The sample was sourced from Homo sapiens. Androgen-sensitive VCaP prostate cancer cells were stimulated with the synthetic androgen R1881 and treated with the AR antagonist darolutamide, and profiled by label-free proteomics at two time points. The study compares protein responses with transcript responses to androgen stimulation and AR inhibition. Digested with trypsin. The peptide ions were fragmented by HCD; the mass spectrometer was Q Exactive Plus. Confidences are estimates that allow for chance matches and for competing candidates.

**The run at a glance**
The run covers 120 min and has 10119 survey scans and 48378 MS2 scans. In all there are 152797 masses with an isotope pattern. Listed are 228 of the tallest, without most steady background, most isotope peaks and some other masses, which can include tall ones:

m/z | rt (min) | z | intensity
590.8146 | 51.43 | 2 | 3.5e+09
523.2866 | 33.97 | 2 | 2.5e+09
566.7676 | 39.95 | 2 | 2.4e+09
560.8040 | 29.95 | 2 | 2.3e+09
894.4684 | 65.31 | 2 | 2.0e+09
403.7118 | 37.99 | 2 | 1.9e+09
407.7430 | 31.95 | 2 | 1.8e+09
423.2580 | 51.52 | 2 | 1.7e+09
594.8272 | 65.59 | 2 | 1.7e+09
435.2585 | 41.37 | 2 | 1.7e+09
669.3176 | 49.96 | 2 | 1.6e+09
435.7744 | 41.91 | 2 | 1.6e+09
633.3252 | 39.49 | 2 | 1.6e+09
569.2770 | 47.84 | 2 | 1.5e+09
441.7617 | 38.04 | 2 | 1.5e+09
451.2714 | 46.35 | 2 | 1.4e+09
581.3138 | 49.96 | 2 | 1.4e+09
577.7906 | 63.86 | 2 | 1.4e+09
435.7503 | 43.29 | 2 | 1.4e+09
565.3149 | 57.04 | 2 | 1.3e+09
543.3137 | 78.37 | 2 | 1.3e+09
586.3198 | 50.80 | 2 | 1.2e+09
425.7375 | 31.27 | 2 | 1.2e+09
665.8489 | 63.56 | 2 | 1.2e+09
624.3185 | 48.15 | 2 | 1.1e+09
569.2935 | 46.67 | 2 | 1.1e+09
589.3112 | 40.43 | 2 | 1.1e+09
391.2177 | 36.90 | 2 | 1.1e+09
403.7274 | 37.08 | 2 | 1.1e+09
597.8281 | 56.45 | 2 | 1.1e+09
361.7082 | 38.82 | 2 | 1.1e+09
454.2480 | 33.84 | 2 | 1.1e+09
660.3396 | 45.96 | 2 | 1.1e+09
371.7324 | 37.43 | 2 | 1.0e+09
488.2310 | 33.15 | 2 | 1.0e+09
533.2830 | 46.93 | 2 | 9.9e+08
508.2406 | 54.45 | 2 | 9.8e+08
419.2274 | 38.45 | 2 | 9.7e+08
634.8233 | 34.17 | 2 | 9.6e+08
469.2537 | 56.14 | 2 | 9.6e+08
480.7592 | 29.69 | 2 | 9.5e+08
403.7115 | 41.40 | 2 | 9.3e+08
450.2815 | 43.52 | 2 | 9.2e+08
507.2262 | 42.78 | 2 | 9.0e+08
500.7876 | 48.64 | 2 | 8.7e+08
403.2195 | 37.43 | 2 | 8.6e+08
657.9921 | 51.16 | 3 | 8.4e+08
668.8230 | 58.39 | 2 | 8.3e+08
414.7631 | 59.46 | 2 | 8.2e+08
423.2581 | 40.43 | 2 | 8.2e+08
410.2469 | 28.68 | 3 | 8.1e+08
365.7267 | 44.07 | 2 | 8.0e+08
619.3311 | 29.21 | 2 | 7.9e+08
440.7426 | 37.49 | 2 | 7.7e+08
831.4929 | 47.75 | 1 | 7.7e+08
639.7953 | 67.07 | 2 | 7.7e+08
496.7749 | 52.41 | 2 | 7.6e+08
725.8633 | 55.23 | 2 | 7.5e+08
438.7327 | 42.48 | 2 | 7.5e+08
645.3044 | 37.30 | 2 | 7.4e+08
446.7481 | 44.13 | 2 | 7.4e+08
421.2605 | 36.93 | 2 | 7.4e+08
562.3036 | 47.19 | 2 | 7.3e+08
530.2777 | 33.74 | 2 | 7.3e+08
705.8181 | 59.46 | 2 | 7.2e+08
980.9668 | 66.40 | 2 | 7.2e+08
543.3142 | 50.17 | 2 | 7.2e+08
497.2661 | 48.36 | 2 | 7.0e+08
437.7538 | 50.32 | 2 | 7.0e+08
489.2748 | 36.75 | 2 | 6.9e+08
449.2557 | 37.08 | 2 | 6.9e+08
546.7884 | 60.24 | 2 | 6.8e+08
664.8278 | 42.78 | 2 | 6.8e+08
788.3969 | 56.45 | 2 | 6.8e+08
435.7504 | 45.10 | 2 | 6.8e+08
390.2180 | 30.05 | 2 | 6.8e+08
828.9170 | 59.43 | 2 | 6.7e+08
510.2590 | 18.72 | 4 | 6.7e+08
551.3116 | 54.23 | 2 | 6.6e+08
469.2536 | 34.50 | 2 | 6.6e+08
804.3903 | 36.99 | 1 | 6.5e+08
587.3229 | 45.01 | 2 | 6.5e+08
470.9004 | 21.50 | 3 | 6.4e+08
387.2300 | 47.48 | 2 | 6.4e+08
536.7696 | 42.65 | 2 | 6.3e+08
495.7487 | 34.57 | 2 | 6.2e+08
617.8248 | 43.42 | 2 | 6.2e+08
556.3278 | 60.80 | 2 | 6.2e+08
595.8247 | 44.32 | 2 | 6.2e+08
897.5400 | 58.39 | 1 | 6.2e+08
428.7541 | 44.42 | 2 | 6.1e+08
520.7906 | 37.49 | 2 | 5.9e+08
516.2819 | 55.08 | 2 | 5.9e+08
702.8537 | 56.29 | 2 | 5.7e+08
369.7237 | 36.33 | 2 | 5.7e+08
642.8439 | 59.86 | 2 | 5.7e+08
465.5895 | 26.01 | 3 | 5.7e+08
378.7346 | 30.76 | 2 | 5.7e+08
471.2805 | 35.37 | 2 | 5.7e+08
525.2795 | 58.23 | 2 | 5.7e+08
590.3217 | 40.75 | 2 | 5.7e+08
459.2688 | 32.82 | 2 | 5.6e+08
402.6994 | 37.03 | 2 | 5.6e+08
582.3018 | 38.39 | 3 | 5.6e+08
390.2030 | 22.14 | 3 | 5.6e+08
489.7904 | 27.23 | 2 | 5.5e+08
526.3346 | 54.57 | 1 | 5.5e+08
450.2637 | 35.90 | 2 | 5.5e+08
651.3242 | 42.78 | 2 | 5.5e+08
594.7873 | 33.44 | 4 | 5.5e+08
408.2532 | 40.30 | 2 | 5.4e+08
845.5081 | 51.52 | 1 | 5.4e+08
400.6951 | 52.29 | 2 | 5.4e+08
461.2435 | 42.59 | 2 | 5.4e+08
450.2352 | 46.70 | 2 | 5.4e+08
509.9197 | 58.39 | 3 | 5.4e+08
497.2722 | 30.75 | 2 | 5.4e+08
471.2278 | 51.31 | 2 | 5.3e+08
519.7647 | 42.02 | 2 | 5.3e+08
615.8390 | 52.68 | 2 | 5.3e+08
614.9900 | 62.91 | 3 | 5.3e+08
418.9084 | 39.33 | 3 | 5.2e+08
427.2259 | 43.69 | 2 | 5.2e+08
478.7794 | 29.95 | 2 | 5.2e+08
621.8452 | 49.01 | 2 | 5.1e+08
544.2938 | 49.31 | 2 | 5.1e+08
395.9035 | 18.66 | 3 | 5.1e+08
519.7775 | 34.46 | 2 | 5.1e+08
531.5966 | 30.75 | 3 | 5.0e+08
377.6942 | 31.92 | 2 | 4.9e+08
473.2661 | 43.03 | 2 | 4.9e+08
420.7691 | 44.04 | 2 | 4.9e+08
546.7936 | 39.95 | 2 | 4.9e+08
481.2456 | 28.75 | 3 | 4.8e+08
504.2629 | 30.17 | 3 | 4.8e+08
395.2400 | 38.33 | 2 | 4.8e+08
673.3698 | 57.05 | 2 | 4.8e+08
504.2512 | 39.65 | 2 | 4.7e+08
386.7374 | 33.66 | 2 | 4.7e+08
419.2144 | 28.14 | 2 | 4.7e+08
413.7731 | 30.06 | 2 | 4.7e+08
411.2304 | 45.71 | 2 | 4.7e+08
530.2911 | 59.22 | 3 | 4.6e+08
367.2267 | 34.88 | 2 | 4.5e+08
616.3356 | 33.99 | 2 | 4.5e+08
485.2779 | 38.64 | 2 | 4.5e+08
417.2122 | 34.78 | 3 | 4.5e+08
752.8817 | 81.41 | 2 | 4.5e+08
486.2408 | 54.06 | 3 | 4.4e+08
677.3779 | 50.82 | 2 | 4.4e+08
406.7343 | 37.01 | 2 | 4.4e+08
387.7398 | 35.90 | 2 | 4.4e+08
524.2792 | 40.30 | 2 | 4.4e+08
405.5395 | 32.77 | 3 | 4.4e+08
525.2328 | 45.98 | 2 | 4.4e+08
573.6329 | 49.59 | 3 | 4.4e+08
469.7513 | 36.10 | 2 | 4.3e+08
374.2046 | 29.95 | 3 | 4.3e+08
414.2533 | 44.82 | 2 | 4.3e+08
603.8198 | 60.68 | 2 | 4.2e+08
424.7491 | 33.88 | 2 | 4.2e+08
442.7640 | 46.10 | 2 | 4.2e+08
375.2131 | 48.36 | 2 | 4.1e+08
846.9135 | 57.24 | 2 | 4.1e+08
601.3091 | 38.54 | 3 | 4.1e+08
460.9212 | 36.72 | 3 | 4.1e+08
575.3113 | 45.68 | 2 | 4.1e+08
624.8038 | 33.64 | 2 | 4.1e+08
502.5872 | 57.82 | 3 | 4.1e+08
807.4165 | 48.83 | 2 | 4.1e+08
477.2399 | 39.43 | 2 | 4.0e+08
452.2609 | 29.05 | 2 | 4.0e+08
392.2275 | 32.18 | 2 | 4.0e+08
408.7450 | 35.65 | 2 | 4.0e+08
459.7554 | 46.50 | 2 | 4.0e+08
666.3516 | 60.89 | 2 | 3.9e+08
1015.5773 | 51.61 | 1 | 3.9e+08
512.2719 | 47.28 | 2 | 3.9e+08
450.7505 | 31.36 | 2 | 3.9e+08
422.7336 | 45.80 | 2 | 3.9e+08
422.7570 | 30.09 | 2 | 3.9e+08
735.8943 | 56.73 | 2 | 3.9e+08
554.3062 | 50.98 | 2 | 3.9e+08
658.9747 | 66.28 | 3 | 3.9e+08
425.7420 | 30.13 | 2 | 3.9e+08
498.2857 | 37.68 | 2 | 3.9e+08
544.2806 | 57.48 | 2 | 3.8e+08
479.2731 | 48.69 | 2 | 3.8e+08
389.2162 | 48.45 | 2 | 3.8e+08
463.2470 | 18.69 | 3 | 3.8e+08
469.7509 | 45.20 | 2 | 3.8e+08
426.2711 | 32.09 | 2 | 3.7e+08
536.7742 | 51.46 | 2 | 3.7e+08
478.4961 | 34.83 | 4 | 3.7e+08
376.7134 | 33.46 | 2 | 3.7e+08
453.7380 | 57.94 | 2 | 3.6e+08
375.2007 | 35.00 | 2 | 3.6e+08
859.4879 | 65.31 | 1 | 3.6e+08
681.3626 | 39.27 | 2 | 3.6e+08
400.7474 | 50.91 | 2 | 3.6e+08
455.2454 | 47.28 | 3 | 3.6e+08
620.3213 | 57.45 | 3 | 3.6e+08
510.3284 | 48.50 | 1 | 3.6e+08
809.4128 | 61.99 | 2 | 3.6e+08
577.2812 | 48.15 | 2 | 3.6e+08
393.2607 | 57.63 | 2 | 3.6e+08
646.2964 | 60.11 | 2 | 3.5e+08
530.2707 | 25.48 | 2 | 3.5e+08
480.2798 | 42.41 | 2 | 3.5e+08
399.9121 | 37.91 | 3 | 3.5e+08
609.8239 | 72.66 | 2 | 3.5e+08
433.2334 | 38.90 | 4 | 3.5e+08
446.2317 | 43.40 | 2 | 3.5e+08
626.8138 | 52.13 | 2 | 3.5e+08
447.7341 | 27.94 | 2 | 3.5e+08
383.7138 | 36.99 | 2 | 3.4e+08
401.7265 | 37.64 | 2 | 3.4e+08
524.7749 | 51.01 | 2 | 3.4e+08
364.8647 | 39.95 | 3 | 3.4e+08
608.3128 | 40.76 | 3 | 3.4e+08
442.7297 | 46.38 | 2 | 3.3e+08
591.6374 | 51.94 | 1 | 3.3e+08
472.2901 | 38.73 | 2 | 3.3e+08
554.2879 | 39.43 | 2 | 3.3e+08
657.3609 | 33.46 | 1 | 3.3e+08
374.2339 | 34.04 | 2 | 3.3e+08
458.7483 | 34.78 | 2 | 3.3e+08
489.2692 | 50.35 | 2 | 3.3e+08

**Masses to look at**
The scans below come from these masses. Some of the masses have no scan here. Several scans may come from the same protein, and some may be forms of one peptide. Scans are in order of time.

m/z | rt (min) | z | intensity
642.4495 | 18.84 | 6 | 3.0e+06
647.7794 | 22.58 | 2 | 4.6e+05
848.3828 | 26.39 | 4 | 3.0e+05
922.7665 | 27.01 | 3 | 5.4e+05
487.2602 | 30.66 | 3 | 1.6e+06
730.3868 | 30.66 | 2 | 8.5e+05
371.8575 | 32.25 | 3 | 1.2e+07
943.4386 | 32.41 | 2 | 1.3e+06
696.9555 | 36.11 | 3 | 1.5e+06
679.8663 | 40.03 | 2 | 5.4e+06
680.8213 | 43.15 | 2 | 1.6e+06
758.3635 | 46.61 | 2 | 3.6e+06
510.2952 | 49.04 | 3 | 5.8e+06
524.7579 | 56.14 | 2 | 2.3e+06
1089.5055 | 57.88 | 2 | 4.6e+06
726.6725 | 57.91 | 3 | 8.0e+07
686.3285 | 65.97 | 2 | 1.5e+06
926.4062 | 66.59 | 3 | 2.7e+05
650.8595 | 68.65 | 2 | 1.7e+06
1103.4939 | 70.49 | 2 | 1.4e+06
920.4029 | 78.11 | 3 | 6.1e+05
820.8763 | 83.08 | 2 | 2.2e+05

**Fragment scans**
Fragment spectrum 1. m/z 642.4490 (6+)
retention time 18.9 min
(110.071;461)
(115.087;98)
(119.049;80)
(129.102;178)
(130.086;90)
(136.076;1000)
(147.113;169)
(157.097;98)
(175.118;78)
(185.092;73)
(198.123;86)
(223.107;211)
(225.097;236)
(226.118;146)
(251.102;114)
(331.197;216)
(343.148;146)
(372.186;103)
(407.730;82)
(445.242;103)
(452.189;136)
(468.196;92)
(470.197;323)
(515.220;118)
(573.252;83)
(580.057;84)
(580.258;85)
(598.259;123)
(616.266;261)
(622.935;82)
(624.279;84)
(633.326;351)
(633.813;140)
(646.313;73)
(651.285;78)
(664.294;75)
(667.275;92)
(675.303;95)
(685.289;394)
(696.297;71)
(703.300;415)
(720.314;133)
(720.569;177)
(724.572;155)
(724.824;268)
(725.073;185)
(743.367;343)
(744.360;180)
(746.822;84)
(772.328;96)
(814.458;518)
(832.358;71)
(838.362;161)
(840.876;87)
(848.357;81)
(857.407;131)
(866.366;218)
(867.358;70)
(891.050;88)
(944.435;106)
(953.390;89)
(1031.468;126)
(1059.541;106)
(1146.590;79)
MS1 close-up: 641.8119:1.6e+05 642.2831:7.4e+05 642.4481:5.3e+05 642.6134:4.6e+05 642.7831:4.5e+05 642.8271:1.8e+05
Annotation: imm(H) 110.07, y1-H2O 129.10, y1-NH3 130.09, imm(Y) 136.08, y1 147.11, y3-H2O^2+ 157.10, internal-SP 185.09, internal-PQ-CO 198.12, internal-SY-CO 223.11, internal-SH 225.10, internal-PQ 226.12, internal-SY 251.10, y3 331.20, b7-H2O^2+ 343.15, y7^2+ 372.19, y4 445.24, b9-H2O^2+ 468.20, b5 515.22, b6-H2O 598.26, b6 616.27, y6 646.31, a7 675.30, b7-H2O 685.29, b7 703.30, y14-NH3^2+ 720.31, y7 743.37, y15^2+ 772.33, y16-NH3^2+ 832.36, a8 838.36, y16^2+ 840.88, b8-H2O 848.36, y8 857.41, b8 866.37, y25^3+ 891.05, y9 944.44, b9 953.39, y10 1031.47
Top candidate: ERDGGTSYSPQEN[+0.9840]SHNHSALHSSNSHSSNPSNNPSK selected as M+1, doubtful, 30% or ERDGGTSYSPQENSHNHSALHSSNSHSSNPSNNPSK selected as M+2, doubtful, 25% or ERDGGTSYSPQENSHN[+0.9840]HSALHSSNSHSSNPSNNPSK selected as M+1, doubtful, 25% or ERDGGTSYSPQ[+0.9840]ENSHNHSALHSSNSHSSNPSNNPSK selected as M+1, doubtful, 5%

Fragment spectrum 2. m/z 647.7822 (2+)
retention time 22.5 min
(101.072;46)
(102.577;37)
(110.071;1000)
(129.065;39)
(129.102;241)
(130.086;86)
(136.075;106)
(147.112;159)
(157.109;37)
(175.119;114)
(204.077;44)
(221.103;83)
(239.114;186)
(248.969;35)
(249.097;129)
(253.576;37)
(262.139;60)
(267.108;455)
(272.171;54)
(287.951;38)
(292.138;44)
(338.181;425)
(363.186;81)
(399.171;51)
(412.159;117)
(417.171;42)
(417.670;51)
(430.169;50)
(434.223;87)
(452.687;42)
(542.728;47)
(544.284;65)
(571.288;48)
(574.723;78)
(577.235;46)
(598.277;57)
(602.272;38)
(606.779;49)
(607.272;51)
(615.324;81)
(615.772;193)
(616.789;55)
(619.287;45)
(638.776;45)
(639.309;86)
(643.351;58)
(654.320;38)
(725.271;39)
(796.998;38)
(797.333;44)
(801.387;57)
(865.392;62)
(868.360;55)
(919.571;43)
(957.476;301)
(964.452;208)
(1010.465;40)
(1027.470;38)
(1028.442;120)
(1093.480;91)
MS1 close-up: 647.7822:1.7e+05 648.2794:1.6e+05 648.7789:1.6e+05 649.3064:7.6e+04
Annotation: imm(H) 110.07, y1-H2O 129.10, y1-NH3 130.09, imm(Y) 136.08, y1 147.11, a2 239.11, b2-H2O 249.10, y2 262.14, b2 267.11, y3 363.19, b3-H2O 412.16, b3 430.17, y4 434.22, y5 571.29, b9^2+ 574.72, b4 577.24, prec-H2O^2+ 638.78, y6-CH4SO 654.32, b6-CH4SO 797.33, y7-CH4SO 801.39, y7 865.39, y8-CH4SO 964.45, y8 1028.44
Top candidate: HEYFM[+15.9949]HATDK, confident, 99%

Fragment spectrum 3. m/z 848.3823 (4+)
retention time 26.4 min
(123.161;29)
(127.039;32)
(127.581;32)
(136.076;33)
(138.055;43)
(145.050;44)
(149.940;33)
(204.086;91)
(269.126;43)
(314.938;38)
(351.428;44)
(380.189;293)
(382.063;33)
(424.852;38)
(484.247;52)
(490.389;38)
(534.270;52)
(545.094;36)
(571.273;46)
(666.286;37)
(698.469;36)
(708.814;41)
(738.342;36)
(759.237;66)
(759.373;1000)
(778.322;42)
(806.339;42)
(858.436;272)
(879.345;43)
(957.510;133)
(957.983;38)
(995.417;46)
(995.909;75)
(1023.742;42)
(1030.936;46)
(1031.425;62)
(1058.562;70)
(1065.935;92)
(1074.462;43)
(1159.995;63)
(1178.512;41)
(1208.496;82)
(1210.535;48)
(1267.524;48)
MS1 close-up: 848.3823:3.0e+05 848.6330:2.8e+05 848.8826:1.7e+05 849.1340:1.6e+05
Annotation: internal-GPN 269.13, y7^2+ 380.19, y5 534.27, y7 759.37, b23^3+ 778.32, y8 858.44, b8-H2O 879.35, y9 957.51, b19^2+ 995.42, b20^2+ 1030.94, y10 1058.56, b21-NH3^2+ 1065.94, b21^2+ 1074.46, b24-H2O^2+ 1208.50
Top candidate: SSSQRS[+79.9663]PSPGPNHTSNSSNASNATVVPQNSSAR, doubtful, 25% or SSSQRSPS[+79.9663]PGPNHTSNSSNASNATVVPQNSSAR, doubtful, 10% or S[+79.9663]SSQRSPSPGPNHTSNSSNASNATVVPQNSSAR, doubtful, 10% or SSSQRSPSPGPNHTS[+79.9663]NSSNASNATVVPQNSSAR, doubtful, 10%

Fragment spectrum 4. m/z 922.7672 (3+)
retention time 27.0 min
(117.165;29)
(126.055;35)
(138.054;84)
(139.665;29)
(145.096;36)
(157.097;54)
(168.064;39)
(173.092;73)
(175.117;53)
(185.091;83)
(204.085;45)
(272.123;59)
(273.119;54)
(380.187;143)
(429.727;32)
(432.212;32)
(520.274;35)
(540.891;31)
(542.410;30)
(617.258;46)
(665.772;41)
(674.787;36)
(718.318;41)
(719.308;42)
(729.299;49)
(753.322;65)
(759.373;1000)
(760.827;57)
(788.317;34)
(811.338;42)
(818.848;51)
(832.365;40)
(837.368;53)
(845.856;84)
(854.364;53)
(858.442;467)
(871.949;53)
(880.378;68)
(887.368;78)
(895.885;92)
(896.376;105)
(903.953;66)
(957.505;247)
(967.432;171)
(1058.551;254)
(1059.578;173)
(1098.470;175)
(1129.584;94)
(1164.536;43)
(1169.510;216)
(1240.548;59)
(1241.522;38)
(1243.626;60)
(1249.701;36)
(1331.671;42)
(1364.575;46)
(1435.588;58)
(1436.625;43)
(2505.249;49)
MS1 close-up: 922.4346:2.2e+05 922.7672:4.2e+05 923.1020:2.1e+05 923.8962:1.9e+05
Annotation: internal-AT-CO 145.10, a2 157.10, internal-AT 173.09, y1 175.12, b2 185.09, b3 272.12, internal-SNA 273.12, y7^2+ 380.19, y8^2+ 429.73, b13-NH3^2+ 617.26, b15^2+ 718.32, b16-NH3^2+ 753.32, y7 759.37, b17^2+ 818.85, b18-NH3^2+ 845.86, b18^2+ 854.36, y8 858.44, b19-H2O^2+ 895.89, b19-NH3^2+ 896.38, y9 957.51, y10 1058.55, y11 1129.58, b24-H2O^2+ 1164.54, y12 1243.63, b14 1364.58, b15 1435.59
Top candidate: SPSPGPNHTSNSSNASNATVVPQNSSAR selected as M+1, fairly confident, 90%

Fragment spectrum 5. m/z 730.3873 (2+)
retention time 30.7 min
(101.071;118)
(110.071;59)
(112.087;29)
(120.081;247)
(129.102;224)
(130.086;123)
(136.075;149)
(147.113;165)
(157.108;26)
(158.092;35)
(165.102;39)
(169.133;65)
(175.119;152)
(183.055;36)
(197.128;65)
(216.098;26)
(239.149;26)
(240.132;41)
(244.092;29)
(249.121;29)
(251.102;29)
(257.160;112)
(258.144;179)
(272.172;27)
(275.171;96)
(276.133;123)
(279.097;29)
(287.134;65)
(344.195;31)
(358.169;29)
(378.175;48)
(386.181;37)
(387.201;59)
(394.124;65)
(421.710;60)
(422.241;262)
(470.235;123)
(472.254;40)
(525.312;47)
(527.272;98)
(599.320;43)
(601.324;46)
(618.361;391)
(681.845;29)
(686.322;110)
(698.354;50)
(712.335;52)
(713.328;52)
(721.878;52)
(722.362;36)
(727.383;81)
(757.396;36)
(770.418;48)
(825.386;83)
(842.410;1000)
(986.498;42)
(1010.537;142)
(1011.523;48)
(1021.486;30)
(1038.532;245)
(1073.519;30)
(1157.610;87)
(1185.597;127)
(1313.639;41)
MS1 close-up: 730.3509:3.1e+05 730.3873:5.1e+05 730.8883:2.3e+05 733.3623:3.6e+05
Annotation: imm(Q) 101.07, imm(R-NH3) 112.09, imm(F) 120.08, y1-H2O 129.10, y1-NH3 130.09, y1 147.11, internal-PV-CO 169.13, internal-PV 197.13, internal-QD-CO 216.10, internal-QD 244.09, y2-H2O 257.16, y2-NH3 258.14, y2 275.17, internal-FQ 276.13, internal-PVF 344.20, b8^2+ 421.71, y3 422.24, b9^2+ 470.24, internal-PVFQ 472.25, b6 599.32, y5 618.36, prec-NH3^2+ 721.88, b7 727.38, b8-NH3 825.39, b8 842.41, a10 1010.54, b10 1038.53, a11 1157.61, b11 1185.60
Top candidate: RAQATAQDPVFQK, confident, 99%

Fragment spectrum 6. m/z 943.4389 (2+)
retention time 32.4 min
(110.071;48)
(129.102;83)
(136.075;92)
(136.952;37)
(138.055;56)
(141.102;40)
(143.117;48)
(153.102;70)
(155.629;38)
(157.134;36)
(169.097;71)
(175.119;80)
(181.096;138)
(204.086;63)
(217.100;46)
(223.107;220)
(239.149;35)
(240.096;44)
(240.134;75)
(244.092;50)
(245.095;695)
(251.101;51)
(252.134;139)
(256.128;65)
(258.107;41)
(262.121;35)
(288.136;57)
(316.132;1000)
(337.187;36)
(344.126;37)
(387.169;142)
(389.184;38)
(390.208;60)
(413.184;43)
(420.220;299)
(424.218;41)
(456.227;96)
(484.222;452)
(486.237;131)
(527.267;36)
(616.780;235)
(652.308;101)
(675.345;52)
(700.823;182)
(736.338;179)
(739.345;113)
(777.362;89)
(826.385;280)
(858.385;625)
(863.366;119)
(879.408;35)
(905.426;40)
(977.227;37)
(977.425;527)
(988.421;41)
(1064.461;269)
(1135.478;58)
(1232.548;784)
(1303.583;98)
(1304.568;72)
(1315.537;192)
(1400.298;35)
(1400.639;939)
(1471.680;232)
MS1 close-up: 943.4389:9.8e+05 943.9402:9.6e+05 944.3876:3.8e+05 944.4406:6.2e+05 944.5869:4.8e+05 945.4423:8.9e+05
Annotation: internal-AP-CO 141.10, a2 143.12, b2-H2O 153.10, internal-AP 169.10, y1 175.12, internal-PM[+15.9949]-CO 217.10, internal-APA 240.13, internal-PM[+15.9949] 245.10, internal-PAS 256.13, internal-PM[+15.9949]A 316.13, internal-APAP 337.19, internal-M[+15.9949]APA 387.17, internal-PM[+15.9949]AP 413.18, y4 420.22, internal-PAPAS 424.22, internal-PM[+15.9949]APA 484.22, b5 486.24, y13^2+ 616.78, y15^2+ 700.82, y16^2+ 736.34, y18-CH4SO^2+ 826.39, y18^2+ 858.39, y10 977.43, y11 1064.46, y13 1232.55, y14 1303.58, y15 1400.64, y16 1471.68
Top candidate: AVPM[+15.9949]APAPASPGSSNDSSAR, confident, 99%

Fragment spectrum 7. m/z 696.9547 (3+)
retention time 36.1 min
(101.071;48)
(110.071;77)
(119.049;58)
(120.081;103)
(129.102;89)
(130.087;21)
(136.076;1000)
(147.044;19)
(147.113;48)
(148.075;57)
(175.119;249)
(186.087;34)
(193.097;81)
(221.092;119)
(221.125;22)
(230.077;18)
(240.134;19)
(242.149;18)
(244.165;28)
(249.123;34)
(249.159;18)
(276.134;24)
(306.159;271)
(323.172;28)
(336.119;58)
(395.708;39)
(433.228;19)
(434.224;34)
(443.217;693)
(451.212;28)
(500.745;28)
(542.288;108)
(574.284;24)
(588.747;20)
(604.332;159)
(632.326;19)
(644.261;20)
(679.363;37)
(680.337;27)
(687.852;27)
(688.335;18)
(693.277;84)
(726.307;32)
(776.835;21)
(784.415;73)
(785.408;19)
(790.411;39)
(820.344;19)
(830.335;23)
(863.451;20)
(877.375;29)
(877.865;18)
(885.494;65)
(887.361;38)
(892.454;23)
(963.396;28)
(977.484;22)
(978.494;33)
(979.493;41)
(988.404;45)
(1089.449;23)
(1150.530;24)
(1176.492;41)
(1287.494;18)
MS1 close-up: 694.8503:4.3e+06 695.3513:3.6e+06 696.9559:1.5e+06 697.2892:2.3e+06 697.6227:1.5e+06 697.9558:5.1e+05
Annotation: imm(Q) 101.07, imm(H) 110.07, imm(F) 120.08, imm(Y) 136.08, y1 175.12, a2 193.10, b2 221.09, internal-GDG 230.08, internal-TF 249.12, internal-FQ 276.13, y2 306.16, b3 336.12, y3 443.22, y4 542.29, y10^2+ 588.75, y11-NH3^2+ 644.26, y5 693.28, y12^2+ 726.31, y13^2+ 776.84, y14^2+ 820.34, y6 830.34, y16^2+ 877.38, y7 887.36, y18^2+ 963.40, y8 988.40, y9 1089.45, y10 1176.49
Top candidate: YGDGGSTFQSTTGHC[+47.9847]VHMR, fairly confident, 90%

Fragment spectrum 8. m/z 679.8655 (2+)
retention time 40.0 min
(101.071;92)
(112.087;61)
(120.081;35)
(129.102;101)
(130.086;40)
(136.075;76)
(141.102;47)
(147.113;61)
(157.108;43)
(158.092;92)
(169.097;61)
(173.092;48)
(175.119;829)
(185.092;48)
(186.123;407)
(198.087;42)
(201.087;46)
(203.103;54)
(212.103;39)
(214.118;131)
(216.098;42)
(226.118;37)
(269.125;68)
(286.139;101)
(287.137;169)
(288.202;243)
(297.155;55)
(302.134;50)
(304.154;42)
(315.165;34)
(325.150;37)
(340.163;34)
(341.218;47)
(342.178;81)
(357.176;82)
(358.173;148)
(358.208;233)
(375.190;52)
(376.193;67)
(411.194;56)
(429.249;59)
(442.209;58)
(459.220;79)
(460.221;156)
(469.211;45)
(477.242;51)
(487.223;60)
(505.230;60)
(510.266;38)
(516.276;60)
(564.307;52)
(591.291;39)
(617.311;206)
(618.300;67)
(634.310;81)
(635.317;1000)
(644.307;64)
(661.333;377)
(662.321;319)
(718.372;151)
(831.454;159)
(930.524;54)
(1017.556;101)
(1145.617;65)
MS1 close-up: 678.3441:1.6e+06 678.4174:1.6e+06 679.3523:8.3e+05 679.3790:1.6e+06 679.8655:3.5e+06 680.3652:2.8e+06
Annotation: imm(Q) 101.07, y1-H2O 129.10, y1-NH3 130.09, y1 147.11, a2 186.12, b2 214.12, internal-VQS-H2O 297.16, internal-VQS 315.17, b3-NH3 325.15, b3 342.18, internal-TSAP 357.18, y3 358.21, b4-H2O 411.19, y4 429.25, b5-H2O 510.27, y5 516.28, y11-H2O^2+ 564.31, y7 718.37, y8 831.45, y9 930.52, y10 1017.56, y11 1145.62
Top candidate: NVQSVITTSAPNK, confident, 99%

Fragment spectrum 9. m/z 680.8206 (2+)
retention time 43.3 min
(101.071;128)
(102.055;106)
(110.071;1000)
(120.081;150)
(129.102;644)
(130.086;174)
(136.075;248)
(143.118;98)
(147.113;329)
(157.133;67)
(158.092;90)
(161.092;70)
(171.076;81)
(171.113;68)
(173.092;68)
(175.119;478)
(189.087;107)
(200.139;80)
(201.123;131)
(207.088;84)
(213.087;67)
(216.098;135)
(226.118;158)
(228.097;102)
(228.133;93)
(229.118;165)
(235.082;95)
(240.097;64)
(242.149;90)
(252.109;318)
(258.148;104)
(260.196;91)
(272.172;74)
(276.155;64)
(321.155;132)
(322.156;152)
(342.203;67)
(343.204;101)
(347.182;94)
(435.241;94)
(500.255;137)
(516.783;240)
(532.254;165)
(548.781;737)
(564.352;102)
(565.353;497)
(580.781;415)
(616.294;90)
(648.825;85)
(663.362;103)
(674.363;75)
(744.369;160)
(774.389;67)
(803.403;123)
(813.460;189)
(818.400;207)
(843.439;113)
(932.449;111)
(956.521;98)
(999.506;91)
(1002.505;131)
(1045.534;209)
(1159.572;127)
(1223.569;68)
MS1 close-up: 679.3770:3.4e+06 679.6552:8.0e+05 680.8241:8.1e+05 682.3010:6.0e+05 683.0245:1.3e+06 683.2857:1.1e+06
Annotation: imm(E) 102.06, imm(H) 110.07, y1-NH3 158.09, y1 175.12, b2-NH3 235.08, b2 252.11, y2 322.16, b3-H2O 347.18, prec-CH4SO^2+ 648.83, y7-CH4SO 803.40, y8-CH4SO 932.45, y9-CH4SO 1045.53, y10-CH4SO 1159.57, y10 1223.57
Top candidate: HNLELTMAEM[+15.9949]R, leaning, 70% or HNLELTM[+15.9949]AEMR, doubtful, 20%

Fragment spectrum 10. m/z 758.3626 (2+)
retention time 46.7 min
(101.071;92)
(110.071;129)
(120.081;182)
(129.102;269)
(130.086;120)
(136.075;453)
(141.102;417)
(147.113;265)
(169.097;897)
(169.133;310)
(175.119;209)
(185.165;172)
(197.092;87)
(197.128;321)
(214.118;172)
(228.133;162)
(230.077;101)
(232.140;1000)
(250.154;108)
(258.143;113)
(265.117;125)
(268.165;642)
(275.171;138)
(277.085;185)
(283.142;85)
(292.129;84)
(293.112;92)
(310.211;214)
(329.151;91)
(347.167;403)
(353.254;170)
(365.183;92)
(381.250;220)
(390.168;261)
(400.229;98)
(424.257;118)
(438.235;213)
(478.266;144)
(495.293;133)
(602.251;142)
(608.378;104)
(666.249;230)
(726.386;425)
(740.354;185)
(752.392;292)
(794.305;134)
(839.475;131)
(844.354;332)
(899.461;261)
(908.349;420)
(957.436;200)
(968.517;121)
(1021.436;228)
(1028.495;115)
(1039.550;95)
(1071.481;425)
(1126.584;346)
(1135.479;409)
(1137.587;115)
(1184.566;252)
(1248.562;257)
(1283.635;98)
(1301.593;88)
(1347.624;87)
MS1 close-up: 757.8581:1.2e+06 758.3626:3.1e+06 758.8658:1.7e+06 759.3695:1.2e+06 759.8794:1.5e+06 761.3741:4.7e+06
Annotation: imm(Q) 101.07, a2 141.10, b2 169.10, internal-PV-CO 169.13, y1 175.12, internal-PV 197.13, internal-LN 228.13, y2 232.14, b3-H2O 250.15, b3 268.17, internal-PVL 310.21, y3 347.17, a4 353.25, b4 381.25, internal-PVLN 424.26, b5-NH3 478.27, b5 495.29, y6-CH4SO 602.25, b6 608.38, y6 666.25, y7 794.31, y8-CH4SO 844.35, y8 908.35, y9-CH4SO 957.44, y9 1021.44, y10-CH4SO 1071.48, y10 1135.48, y11-CH4SO 1184.57, y11 1248.56, y12-CH4SO 1283.64, y12 1347.62
Top candidate: APVLNLNQGM[+15.9949]DN[+0.9840]GR, confident, 99%

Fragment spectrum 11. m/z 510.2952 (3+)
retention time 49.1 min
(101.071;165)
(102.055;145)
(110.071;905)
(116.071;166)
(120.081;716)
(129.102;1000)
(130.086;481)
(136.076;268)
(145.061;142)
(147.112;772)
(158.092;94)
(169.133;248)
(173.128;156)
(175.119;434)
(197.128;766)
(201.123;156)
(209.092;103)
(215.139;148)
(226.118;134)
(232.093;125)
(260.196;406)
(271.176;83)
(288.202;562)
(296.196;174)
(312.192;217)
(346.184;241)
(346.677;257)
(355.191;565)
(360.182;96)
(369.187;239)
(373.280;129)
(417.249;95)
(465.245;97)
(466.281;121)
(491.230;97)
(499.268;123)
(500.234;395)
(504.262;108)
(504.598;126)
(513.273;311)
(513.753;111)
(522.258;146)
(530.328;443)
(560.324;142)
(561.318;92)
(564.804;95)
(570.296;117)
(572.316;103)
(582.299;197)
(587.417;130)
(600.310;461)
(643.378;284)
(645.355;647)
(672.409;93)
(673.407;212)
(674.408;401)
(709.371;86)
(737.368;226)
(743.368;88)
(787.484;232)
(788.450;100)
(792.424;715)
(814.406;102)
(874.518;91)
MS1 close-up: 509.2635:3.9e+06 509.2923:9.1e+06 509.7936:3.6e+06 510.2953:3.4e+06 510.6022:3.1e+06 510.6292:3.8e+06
Annotation: imm(Q) 101.07, imm(E) 102.06, y1-H2O 129.10, y1-NH3 130.09, y1 147.11, b2-H2O 226.12, y2 260.20, y3 373.28, b9^2+ 522.26, y5 587.42, y11^2+ 643.38, b6 743.37, b7 814.41
Top candidate: DKVRDEAQTLILK, confident, 99%
Likely also present: QRVESHFDLELR, 3+, precursor 510.27. Ions: y1 175.12, y2 288.20, y4 530.33, b5 600.31, y5 645.36, b6 737.37, y6 792.42

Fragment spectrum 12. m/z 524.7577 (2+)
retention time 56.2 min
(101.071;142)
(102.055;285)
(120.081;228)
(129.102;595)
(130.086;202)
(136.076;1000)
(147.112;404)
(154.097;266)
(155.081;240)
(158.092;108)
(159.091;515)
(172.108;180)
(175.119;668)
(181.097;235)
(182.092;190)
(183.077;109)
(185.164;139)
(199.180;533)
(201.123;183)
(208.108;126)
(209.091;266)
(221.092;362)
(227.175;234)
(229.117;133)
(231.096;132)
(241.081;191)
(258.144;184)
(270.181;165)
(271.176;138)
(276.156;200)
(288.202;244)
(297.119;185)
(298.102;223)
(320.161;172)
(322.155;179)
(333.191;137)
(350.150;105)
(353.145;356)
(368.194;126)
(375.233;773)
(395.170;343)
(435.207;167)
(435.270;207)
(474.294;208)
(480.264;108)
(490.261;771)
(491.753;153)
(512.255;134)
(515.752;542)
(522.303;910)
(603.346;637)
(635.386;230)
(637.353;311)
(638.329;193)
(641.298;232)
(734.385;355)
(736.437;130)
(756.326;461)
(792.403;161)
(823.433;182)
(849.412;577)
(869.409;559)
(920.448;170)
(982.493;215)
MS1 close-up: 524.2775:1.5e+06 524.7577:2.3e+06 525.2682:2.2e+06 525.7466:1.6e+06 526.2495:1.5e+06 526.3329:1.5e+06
Annotation: a1 101.07, y1-NH3 158.09, a2 172.11, y1 175.12, b2-H2O 182.09, b2-NH3 183.08, y2-NH3 271.18, y2 288.20, b3-H2O 297.12, b3-NH3 298.10, y3 375.23, y4 490.26, prec-H2O^2+ 515.75, y5 603.35, y6 734.39, y7 849.41, y8 920.45
Top candidate: QADMLDSLR, confident, 99%

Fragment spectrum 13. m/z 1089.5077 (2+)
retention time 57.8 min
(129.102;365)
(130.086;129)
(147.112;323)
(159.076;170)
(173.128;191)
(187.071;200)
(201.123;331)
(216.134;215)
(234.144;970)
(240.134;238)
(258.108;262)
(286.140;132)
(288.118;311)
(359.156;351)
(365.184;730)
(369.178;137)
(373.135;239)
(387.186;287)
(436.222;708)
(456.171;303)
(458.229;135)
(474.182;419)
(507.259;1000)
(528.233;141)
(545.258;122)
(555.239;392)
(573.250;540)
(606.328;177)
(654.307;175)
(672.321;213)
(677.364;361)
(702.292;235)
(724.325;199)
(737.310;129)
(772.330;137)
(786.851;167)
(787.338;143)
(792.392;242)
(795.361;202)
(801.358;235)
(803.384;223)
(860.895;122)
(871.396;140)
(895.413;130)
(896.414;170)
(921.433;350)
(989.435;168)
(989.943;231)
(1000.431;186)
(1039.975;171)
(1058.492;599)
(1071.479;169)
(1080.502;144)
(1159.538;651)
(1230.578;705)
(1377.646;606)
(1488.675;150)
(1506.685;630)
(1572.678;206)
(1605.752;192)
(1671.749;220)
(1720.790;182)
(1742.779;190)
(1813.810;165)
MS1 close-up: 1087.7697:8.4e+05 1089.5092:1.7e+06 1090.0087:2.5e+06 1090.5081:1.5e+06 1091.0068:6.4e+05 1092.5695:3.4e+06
Annotation: y1-H2O 129.10, y1-NH3 130.09, y1 147.11, internal-TG 159.08, a2 173.13, internal-GE 187.07, b2 201.12, y2-H2O 216.13, y2 234.14, b3-H2O 240.13, internal-GEA 258.11, internal-ADV 286.14, internal-TGE 288.12, internal-TGEA 359.16, y3 365.18, b4-H2O 369.18, internal-GEAD 373.14, b4 387.19, y4 436.22, b5 458.23, y5 507.26, a6 545.26, b6-H2O 555.24, b6 573.25, y6 606.33, b7-H2O 654.31, b7 672.32, y7 677.36, y8 792.39, b8 801.36, y15^2+ 803.38, y16^2+ 860.90, y17^2+ 896.41, y9 921.43, y20^2+ 1039.98, y10 1058.49, prec-H2O^2+ 1080.50, y11 1159.54, y12 1230.58, y13 1377.65, y14-H2O 1488.68, y14 1506.69, b15 1572.68, y15 1605.75, b16 1671.75, y16 1720.79, b17 1742.78, b18 1813.81
Top candidate: VTGEADVEFATHEDAVAAMSK, confident, 99%

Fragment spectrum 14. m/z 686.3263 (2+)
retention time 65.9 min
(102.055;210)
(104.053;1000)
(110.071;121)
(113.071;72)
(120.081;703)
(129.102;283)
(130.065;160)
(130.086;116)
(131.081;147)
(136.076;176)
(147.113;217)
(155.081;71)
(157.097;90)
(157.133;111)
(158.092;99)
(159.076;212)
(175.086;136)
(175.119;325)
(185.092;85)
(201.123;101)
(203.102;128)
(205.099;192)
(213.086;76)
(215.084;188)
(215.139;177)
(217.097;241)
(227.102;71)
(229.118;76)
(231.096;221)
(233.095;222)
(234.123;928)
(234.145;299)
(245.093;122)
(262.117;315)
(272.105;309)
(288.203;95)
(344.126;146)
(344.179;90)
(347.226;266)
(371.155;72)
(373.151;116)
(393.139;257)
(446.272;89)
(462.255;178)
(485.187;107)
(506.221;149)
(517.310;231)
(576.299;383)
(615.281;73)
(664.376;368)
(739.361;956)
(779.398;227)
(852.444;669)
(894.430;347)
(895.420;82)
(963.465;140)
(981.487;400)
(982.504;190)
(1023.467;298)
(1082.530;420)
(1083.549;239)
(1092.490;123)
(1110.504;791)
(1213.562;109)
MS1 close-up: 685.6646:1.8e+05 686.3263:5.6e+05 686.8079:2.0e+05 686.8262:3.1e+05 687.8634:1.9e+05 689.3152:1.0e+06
Annotation: imm(E) 102.06, imm(M) 104.05, y1-H2O 129.10, y1-NH3 130.09, a2 131.08, imm(Y) 136.08, y1 147.11, b2 159.08, internal-LS 201.12, internal-TE-CO 203.10, internal-TM-CO 205.10, internal-TE-H2O 213.09, internal-TM-H2O 215.08, internal-DL 229.12, internal-TE 231.10, internal-TM 233.10, y2 234.15, b3-H2O 272.11, internal-TEI 344.18, y3 347.23, b4-H2O 373.15, internal-YND 393.14, y4 462.26, internal-IYND 506.22, y5 576.30, b6-H2O 615.28, y6 739.36, y7 852.44, y8 981.49, y9 1082.53
Top candidate: GTMTEIYNDLSK, confident, 99%

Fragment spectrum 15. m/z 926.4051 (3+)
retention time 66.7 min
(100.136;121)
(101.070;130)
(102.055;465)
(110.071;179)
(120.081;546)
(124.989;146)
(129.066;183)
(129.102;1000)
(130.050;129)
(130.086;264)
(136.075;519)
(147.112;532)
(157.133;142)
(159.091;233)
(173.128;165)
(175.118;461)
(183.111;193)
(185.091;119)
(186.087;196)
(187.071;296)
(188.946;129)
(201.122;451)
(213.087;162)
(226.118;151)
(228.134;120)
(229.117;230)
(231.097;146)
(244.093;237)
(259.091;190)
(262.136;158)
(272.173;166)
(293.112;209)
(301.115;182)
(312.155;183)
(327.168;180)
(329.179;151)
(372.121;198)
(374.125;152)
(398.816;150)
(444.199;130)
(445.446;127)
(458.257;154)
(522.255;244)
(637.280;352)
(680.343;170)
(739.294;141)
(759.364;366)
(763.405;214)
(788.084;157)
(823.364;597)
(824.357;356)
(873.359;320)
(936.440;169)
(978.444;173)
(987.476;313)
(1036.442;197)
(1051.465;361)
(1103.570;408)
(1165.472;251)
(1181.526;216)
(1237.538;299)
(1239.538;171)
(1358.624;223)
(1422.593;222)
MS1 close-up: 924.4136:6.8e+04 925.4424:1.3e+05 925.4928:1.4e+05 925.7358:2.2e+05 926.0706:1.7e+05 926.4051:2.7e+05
Annotation: imm(Q) 101.07, imm(E) 102.06, y1-H2O 129.10, y1-NH3 130.09, imm(Y) 136.08, y1 147.11, imm(W) 159.09, y2 262.14, y4-CH4SO 458.26, y4 522.26, y5 637.28, y6-CH4SO 759.36, y6 823.36, b7 873.36, y7 936.44, b8 1036.44, y8 1051.47, b9 1165.47, y12 1422.59
Top candidate: LKEEEDEYETSGEGQDIWDM[+15.9949]LDK selected as M+2, fairly confident, 90%

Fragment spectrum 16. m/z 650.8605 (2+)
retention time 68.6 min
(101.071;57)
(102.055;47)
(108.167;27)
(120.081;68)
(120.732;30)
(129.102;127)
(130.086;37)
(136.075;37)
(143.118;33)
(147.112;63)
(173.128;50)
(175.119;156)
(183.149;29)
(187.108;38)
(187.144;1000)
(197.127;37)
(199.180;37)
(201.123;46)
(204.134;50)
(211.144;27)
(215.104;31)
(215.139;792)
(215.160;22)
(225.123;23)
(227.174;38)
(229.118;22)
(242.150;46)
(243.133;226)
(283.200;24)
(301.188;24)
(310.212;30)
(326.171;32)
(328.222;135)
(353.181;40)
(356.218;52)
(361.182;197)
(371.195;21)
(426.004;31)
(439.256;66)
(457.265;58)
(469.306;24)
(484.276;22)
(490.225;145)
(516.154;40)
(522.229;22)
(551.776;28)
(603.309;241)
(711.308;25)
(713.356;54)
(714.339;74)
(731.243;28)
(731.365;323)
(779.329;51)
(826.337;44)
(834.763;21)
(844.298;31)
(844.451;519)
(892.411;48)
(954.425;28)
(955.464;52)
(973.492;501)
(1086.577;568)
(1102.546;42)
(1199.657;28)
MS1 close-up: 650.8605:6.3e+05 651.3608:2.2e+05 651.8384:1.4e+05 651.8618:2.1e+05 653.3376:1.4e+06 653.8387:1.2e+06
Annotation: imm(Q) 101.07, imm(E) 102.06, y1 175.12, a2 187.14, b2-H2O 197.13, internal-LL-CO 199.18, b2 215.14, internal-LE-H2O 225.12, internal-LL 227.17, internal-LQ 242.15, internal-LE 243.13, b3-H2O 310.21, b3 328.22, internal-ELQ-H2O 353.18, internal-LLE 356.22, y3 361.18, internal-ELQ 371.20, b4-H2O 439.26, b4 457.27, internal-LELQ 484.28, y4 490.23, y5 603.31, y6-H2O 713.36, y6-NH3 714.34, y6 731.37, y7 844.45, y8 973.49, y9 1086.58, y10 1199.66
Top candidate: TLLELQLEGER, confident, 99%

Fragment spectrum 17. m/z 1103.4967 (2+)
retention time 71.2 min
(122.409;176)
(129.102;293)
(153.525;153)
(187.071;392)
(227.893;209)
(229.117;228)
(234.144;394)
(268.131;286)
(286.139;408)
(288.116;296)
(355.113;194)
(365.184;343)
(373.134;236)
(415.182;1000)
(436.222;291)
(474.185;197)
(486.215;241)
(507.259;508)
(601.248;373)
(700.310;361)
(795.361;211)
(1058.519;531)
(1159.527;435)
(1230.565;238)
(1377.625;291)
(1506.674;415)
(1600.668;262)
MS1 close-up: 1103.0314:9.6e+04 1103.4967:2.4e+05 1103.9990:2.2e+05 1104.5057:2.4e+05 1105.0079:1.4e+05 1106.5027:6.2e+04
Against scan 13, the neutral mass is about 27.98 Da heavier. Shared peaks include scan 13's y2, y3, y4, y5, y11, y12, y13 and y14. Shifted by that mass: scan 13's b5 to 486.22, b7 to 700.31, b15 to 1600.67.
Annotation: y1-H2O 129.10, internal-GE 187.07, b2 229.12, y2 234.14, b3-H2O 268.13, b3 286.14, internal-TGE 288.12, y3 365.18, internal-GEAD 373.13, b4 415.18, y4 436.22, b5 486.22, y5 507.26, b6 601.25, b7 700.31, y11 1159.53, y12 1230.57, y13 1377.63, y14 1506.67, b15 1600.67
Top candidate: [+27.9949]-VTGEADVEFATHEDAVAAMSK, fairly confident, 90%

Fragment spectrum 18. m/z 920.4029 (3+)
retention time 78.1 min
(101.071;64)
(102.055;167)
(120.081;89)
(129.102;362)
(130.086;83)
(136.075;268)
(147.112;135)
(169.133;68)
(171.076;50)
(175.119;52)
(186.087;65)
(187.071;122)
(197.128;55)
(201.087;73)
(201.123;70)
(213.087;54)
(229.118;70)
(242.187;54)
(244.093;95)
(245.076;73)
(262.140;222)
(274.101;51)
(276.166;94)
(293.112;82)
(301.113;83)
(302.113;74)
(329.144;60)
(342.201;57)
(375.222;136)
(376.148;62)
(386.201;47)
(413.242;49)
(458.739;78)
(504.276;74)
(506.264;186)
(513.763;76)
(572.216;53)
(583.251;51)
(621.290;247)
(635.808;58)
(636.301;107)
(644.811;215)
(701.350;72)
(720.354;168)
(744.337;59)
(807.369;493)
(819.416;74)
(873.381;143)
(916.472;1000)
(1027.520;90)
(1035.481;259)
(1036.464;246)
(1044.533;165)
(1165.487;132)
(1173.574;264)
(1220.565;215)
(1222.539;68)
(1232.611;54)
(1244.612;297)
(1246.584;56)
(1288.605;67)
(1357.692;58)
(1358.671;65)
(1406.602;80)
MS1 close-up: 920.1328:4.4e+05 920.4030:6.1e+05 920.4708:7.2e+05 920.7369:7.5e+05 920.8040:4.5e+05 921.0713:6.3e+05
Annotation: imm(Q) 101.07, imm(E) 102.06, y1-H2O 129.10, y1-NH3 130.09, imm(Y) 136.08, y1 147.11, b2 242.19, internal-GEG 244.09, y2 262.14, internal-SGE 274.10, internal-GQD 301.11, y3 375.22, y4 506.26, b9^2+ 583.25, y5 621.29, b6 744.34, y6 807.37, b7 873.38, y8 1035.48, b9 1165.49, y10 1220.57
Top candidate: LKEEEDEYETSGEGQDIWDMLDK, confident, 99%

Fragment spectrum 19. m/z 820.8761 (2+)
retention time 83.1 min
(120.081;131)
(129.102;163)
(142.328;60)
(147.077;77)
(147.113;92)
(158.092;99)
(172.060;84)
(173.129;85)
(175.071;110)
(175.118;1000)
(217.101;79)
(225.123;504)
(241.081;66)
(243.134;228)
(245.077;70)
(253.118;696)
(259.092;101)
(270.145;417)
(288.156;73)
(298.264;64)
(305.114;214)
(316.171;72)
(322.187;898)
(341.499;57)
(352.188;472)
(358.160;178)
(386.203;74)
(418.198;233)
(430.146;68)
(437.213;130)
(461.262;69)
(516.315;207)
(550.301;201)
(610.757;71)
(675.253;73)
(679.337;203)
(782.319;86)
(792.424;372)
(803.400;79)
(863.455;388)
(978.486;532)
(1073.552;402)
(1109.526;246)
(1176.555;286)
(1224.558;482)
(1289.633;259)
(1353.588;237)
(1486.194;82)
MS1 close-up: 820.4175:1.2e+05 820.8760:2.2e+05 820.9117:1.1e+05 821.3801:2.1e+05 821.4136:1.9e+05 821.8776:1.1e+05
Annotation: imm(F) 120.08, a2 147.08, y1-NH3 158.09, b2 175.07, y1 175.12, internal-LE-H2O 225.12, internal-LE 243.13, internal-ED 245.08, b3-H2O 270.15, b3 288.16, y2 322.19, internal-LED 358.16, y3 437.21, y4 550.30, y5 679.34, y6 792.42, y7 863.46, y8 978.49, y9 1109.53, y10 1224.56, y11 1353.59
Top candidate: SSLEDMDALELDFR, confident, 99%

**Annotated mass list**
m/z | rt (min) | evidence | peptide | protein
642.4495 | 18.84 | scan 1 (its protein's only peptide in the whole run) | ERDGGTSYSPQEN[+0.9840]SHNHSALHSSNSHSSNPSNNPSK selected as M+1 (uncertain) | WAC (rests on one peptide)
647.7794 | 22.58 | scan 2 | HEYFM[+15.9949]HATDK | DAG1
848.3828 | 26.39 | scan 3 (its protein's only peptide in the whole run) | SSSQRS[+79.9663]PSPGPNHTSNSSNASNATVVPQNSSAR (only a guess) | WAC, if the peptide is right (rests on one peptide)
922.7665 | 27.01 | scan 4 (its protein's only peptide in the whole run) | SPSPGPNHTSNSSNASNATVVPQNSSAR selected as M+1 | WAC (rests on one peptide)
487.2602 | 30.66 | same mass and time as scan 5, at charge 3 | RAQATAQDPVFQK | TRRAP
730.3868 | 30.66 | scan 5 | RAQATAQDPVFQK | TRRAP
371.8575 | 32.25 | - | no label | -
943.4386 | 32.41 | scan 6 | AVPM[+15.9949]APAPASPGSSNDSSAR | MAP1S
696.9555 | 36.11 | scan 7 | YGDGGSTFQSTTGHC[+47.9847]VHMR | HNRNPH1
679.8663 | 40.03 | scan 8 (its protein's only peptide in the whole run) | NVQSVITTSAPNK | INTS2 (rests on one peptide)
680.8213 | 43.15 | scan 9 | HNLELTMAEM[+15.9949]R (site uncertain) | ZMYND8
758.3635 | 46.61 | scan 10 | APVLNLNQGM[+15.9949]DN[+0.9840]GR | STBD1
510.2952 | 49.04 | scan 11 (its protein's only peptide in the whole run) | DKVRDEAQTLILK | CLASP2 (rests on one peptide)
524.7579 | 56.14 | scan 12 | QADMLDSLR | TRRAP
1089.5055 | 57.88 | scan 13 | VTGEADVEFATHEDAVAAMSK | HNRNPH1
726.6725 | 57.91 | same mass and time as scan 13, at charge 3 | VTGEADVEFATHEDAVAAMSK | HNRNPH1
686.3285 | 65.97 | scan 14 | GTMTEIYNDLSK | ZMYND8
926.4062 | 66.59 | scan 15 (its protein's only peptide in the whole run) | LKEEEDEYETSGEGQDIWDM[+15.9949]LDK selected as M+2 | TDP1 (rests on one peptide)
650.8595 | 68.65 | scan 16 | TLLELQLEGER | GIGYF1
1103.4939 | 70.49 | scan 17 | [+27.9949]-VTGEADVEFATHEDAVAAMSK | HNRNPH1
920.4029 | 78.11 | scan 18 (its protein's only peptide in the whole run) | LKEEEDEYETSGEGQDIWDMLDK | TDP1 (rests on one peptide)
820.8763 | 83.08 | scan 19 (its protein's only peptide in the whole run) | SSLEDMDALELDFR | TNRC18 (rests on one peptide)

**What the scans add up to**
- Scans 1 and 4: 2 peptides of WW domain-containing adapter protein with coiled-coil (WAC, Q9BTA9). These scans cover residues 88-123 and 523-550 of its 647 residues. Scan 3 may belong here too.
- Scans 5 and 12: 2 peptides of Transformation/transcription domain-associated protein (TRRAP, Q9Y4A5). These scans cover residues 1821-1829 and 3403-3415 of its 3859 residues.
- Scans 7, 13 and 17: 2 peptides of Heterogeneous nuclear ribonucleoprotein H (HNRNPH1, P31943). These scans cover residues 276-294 and 327-347 of its 449 residues.
- Scans 9 and 14: 2 peptides of MYND-type zinc finger-containing chromatin reader ZMYND8 (ZMYND8, Q9ULU4). These scans cover residues 939-950 and 983-993 of its 1186 residues.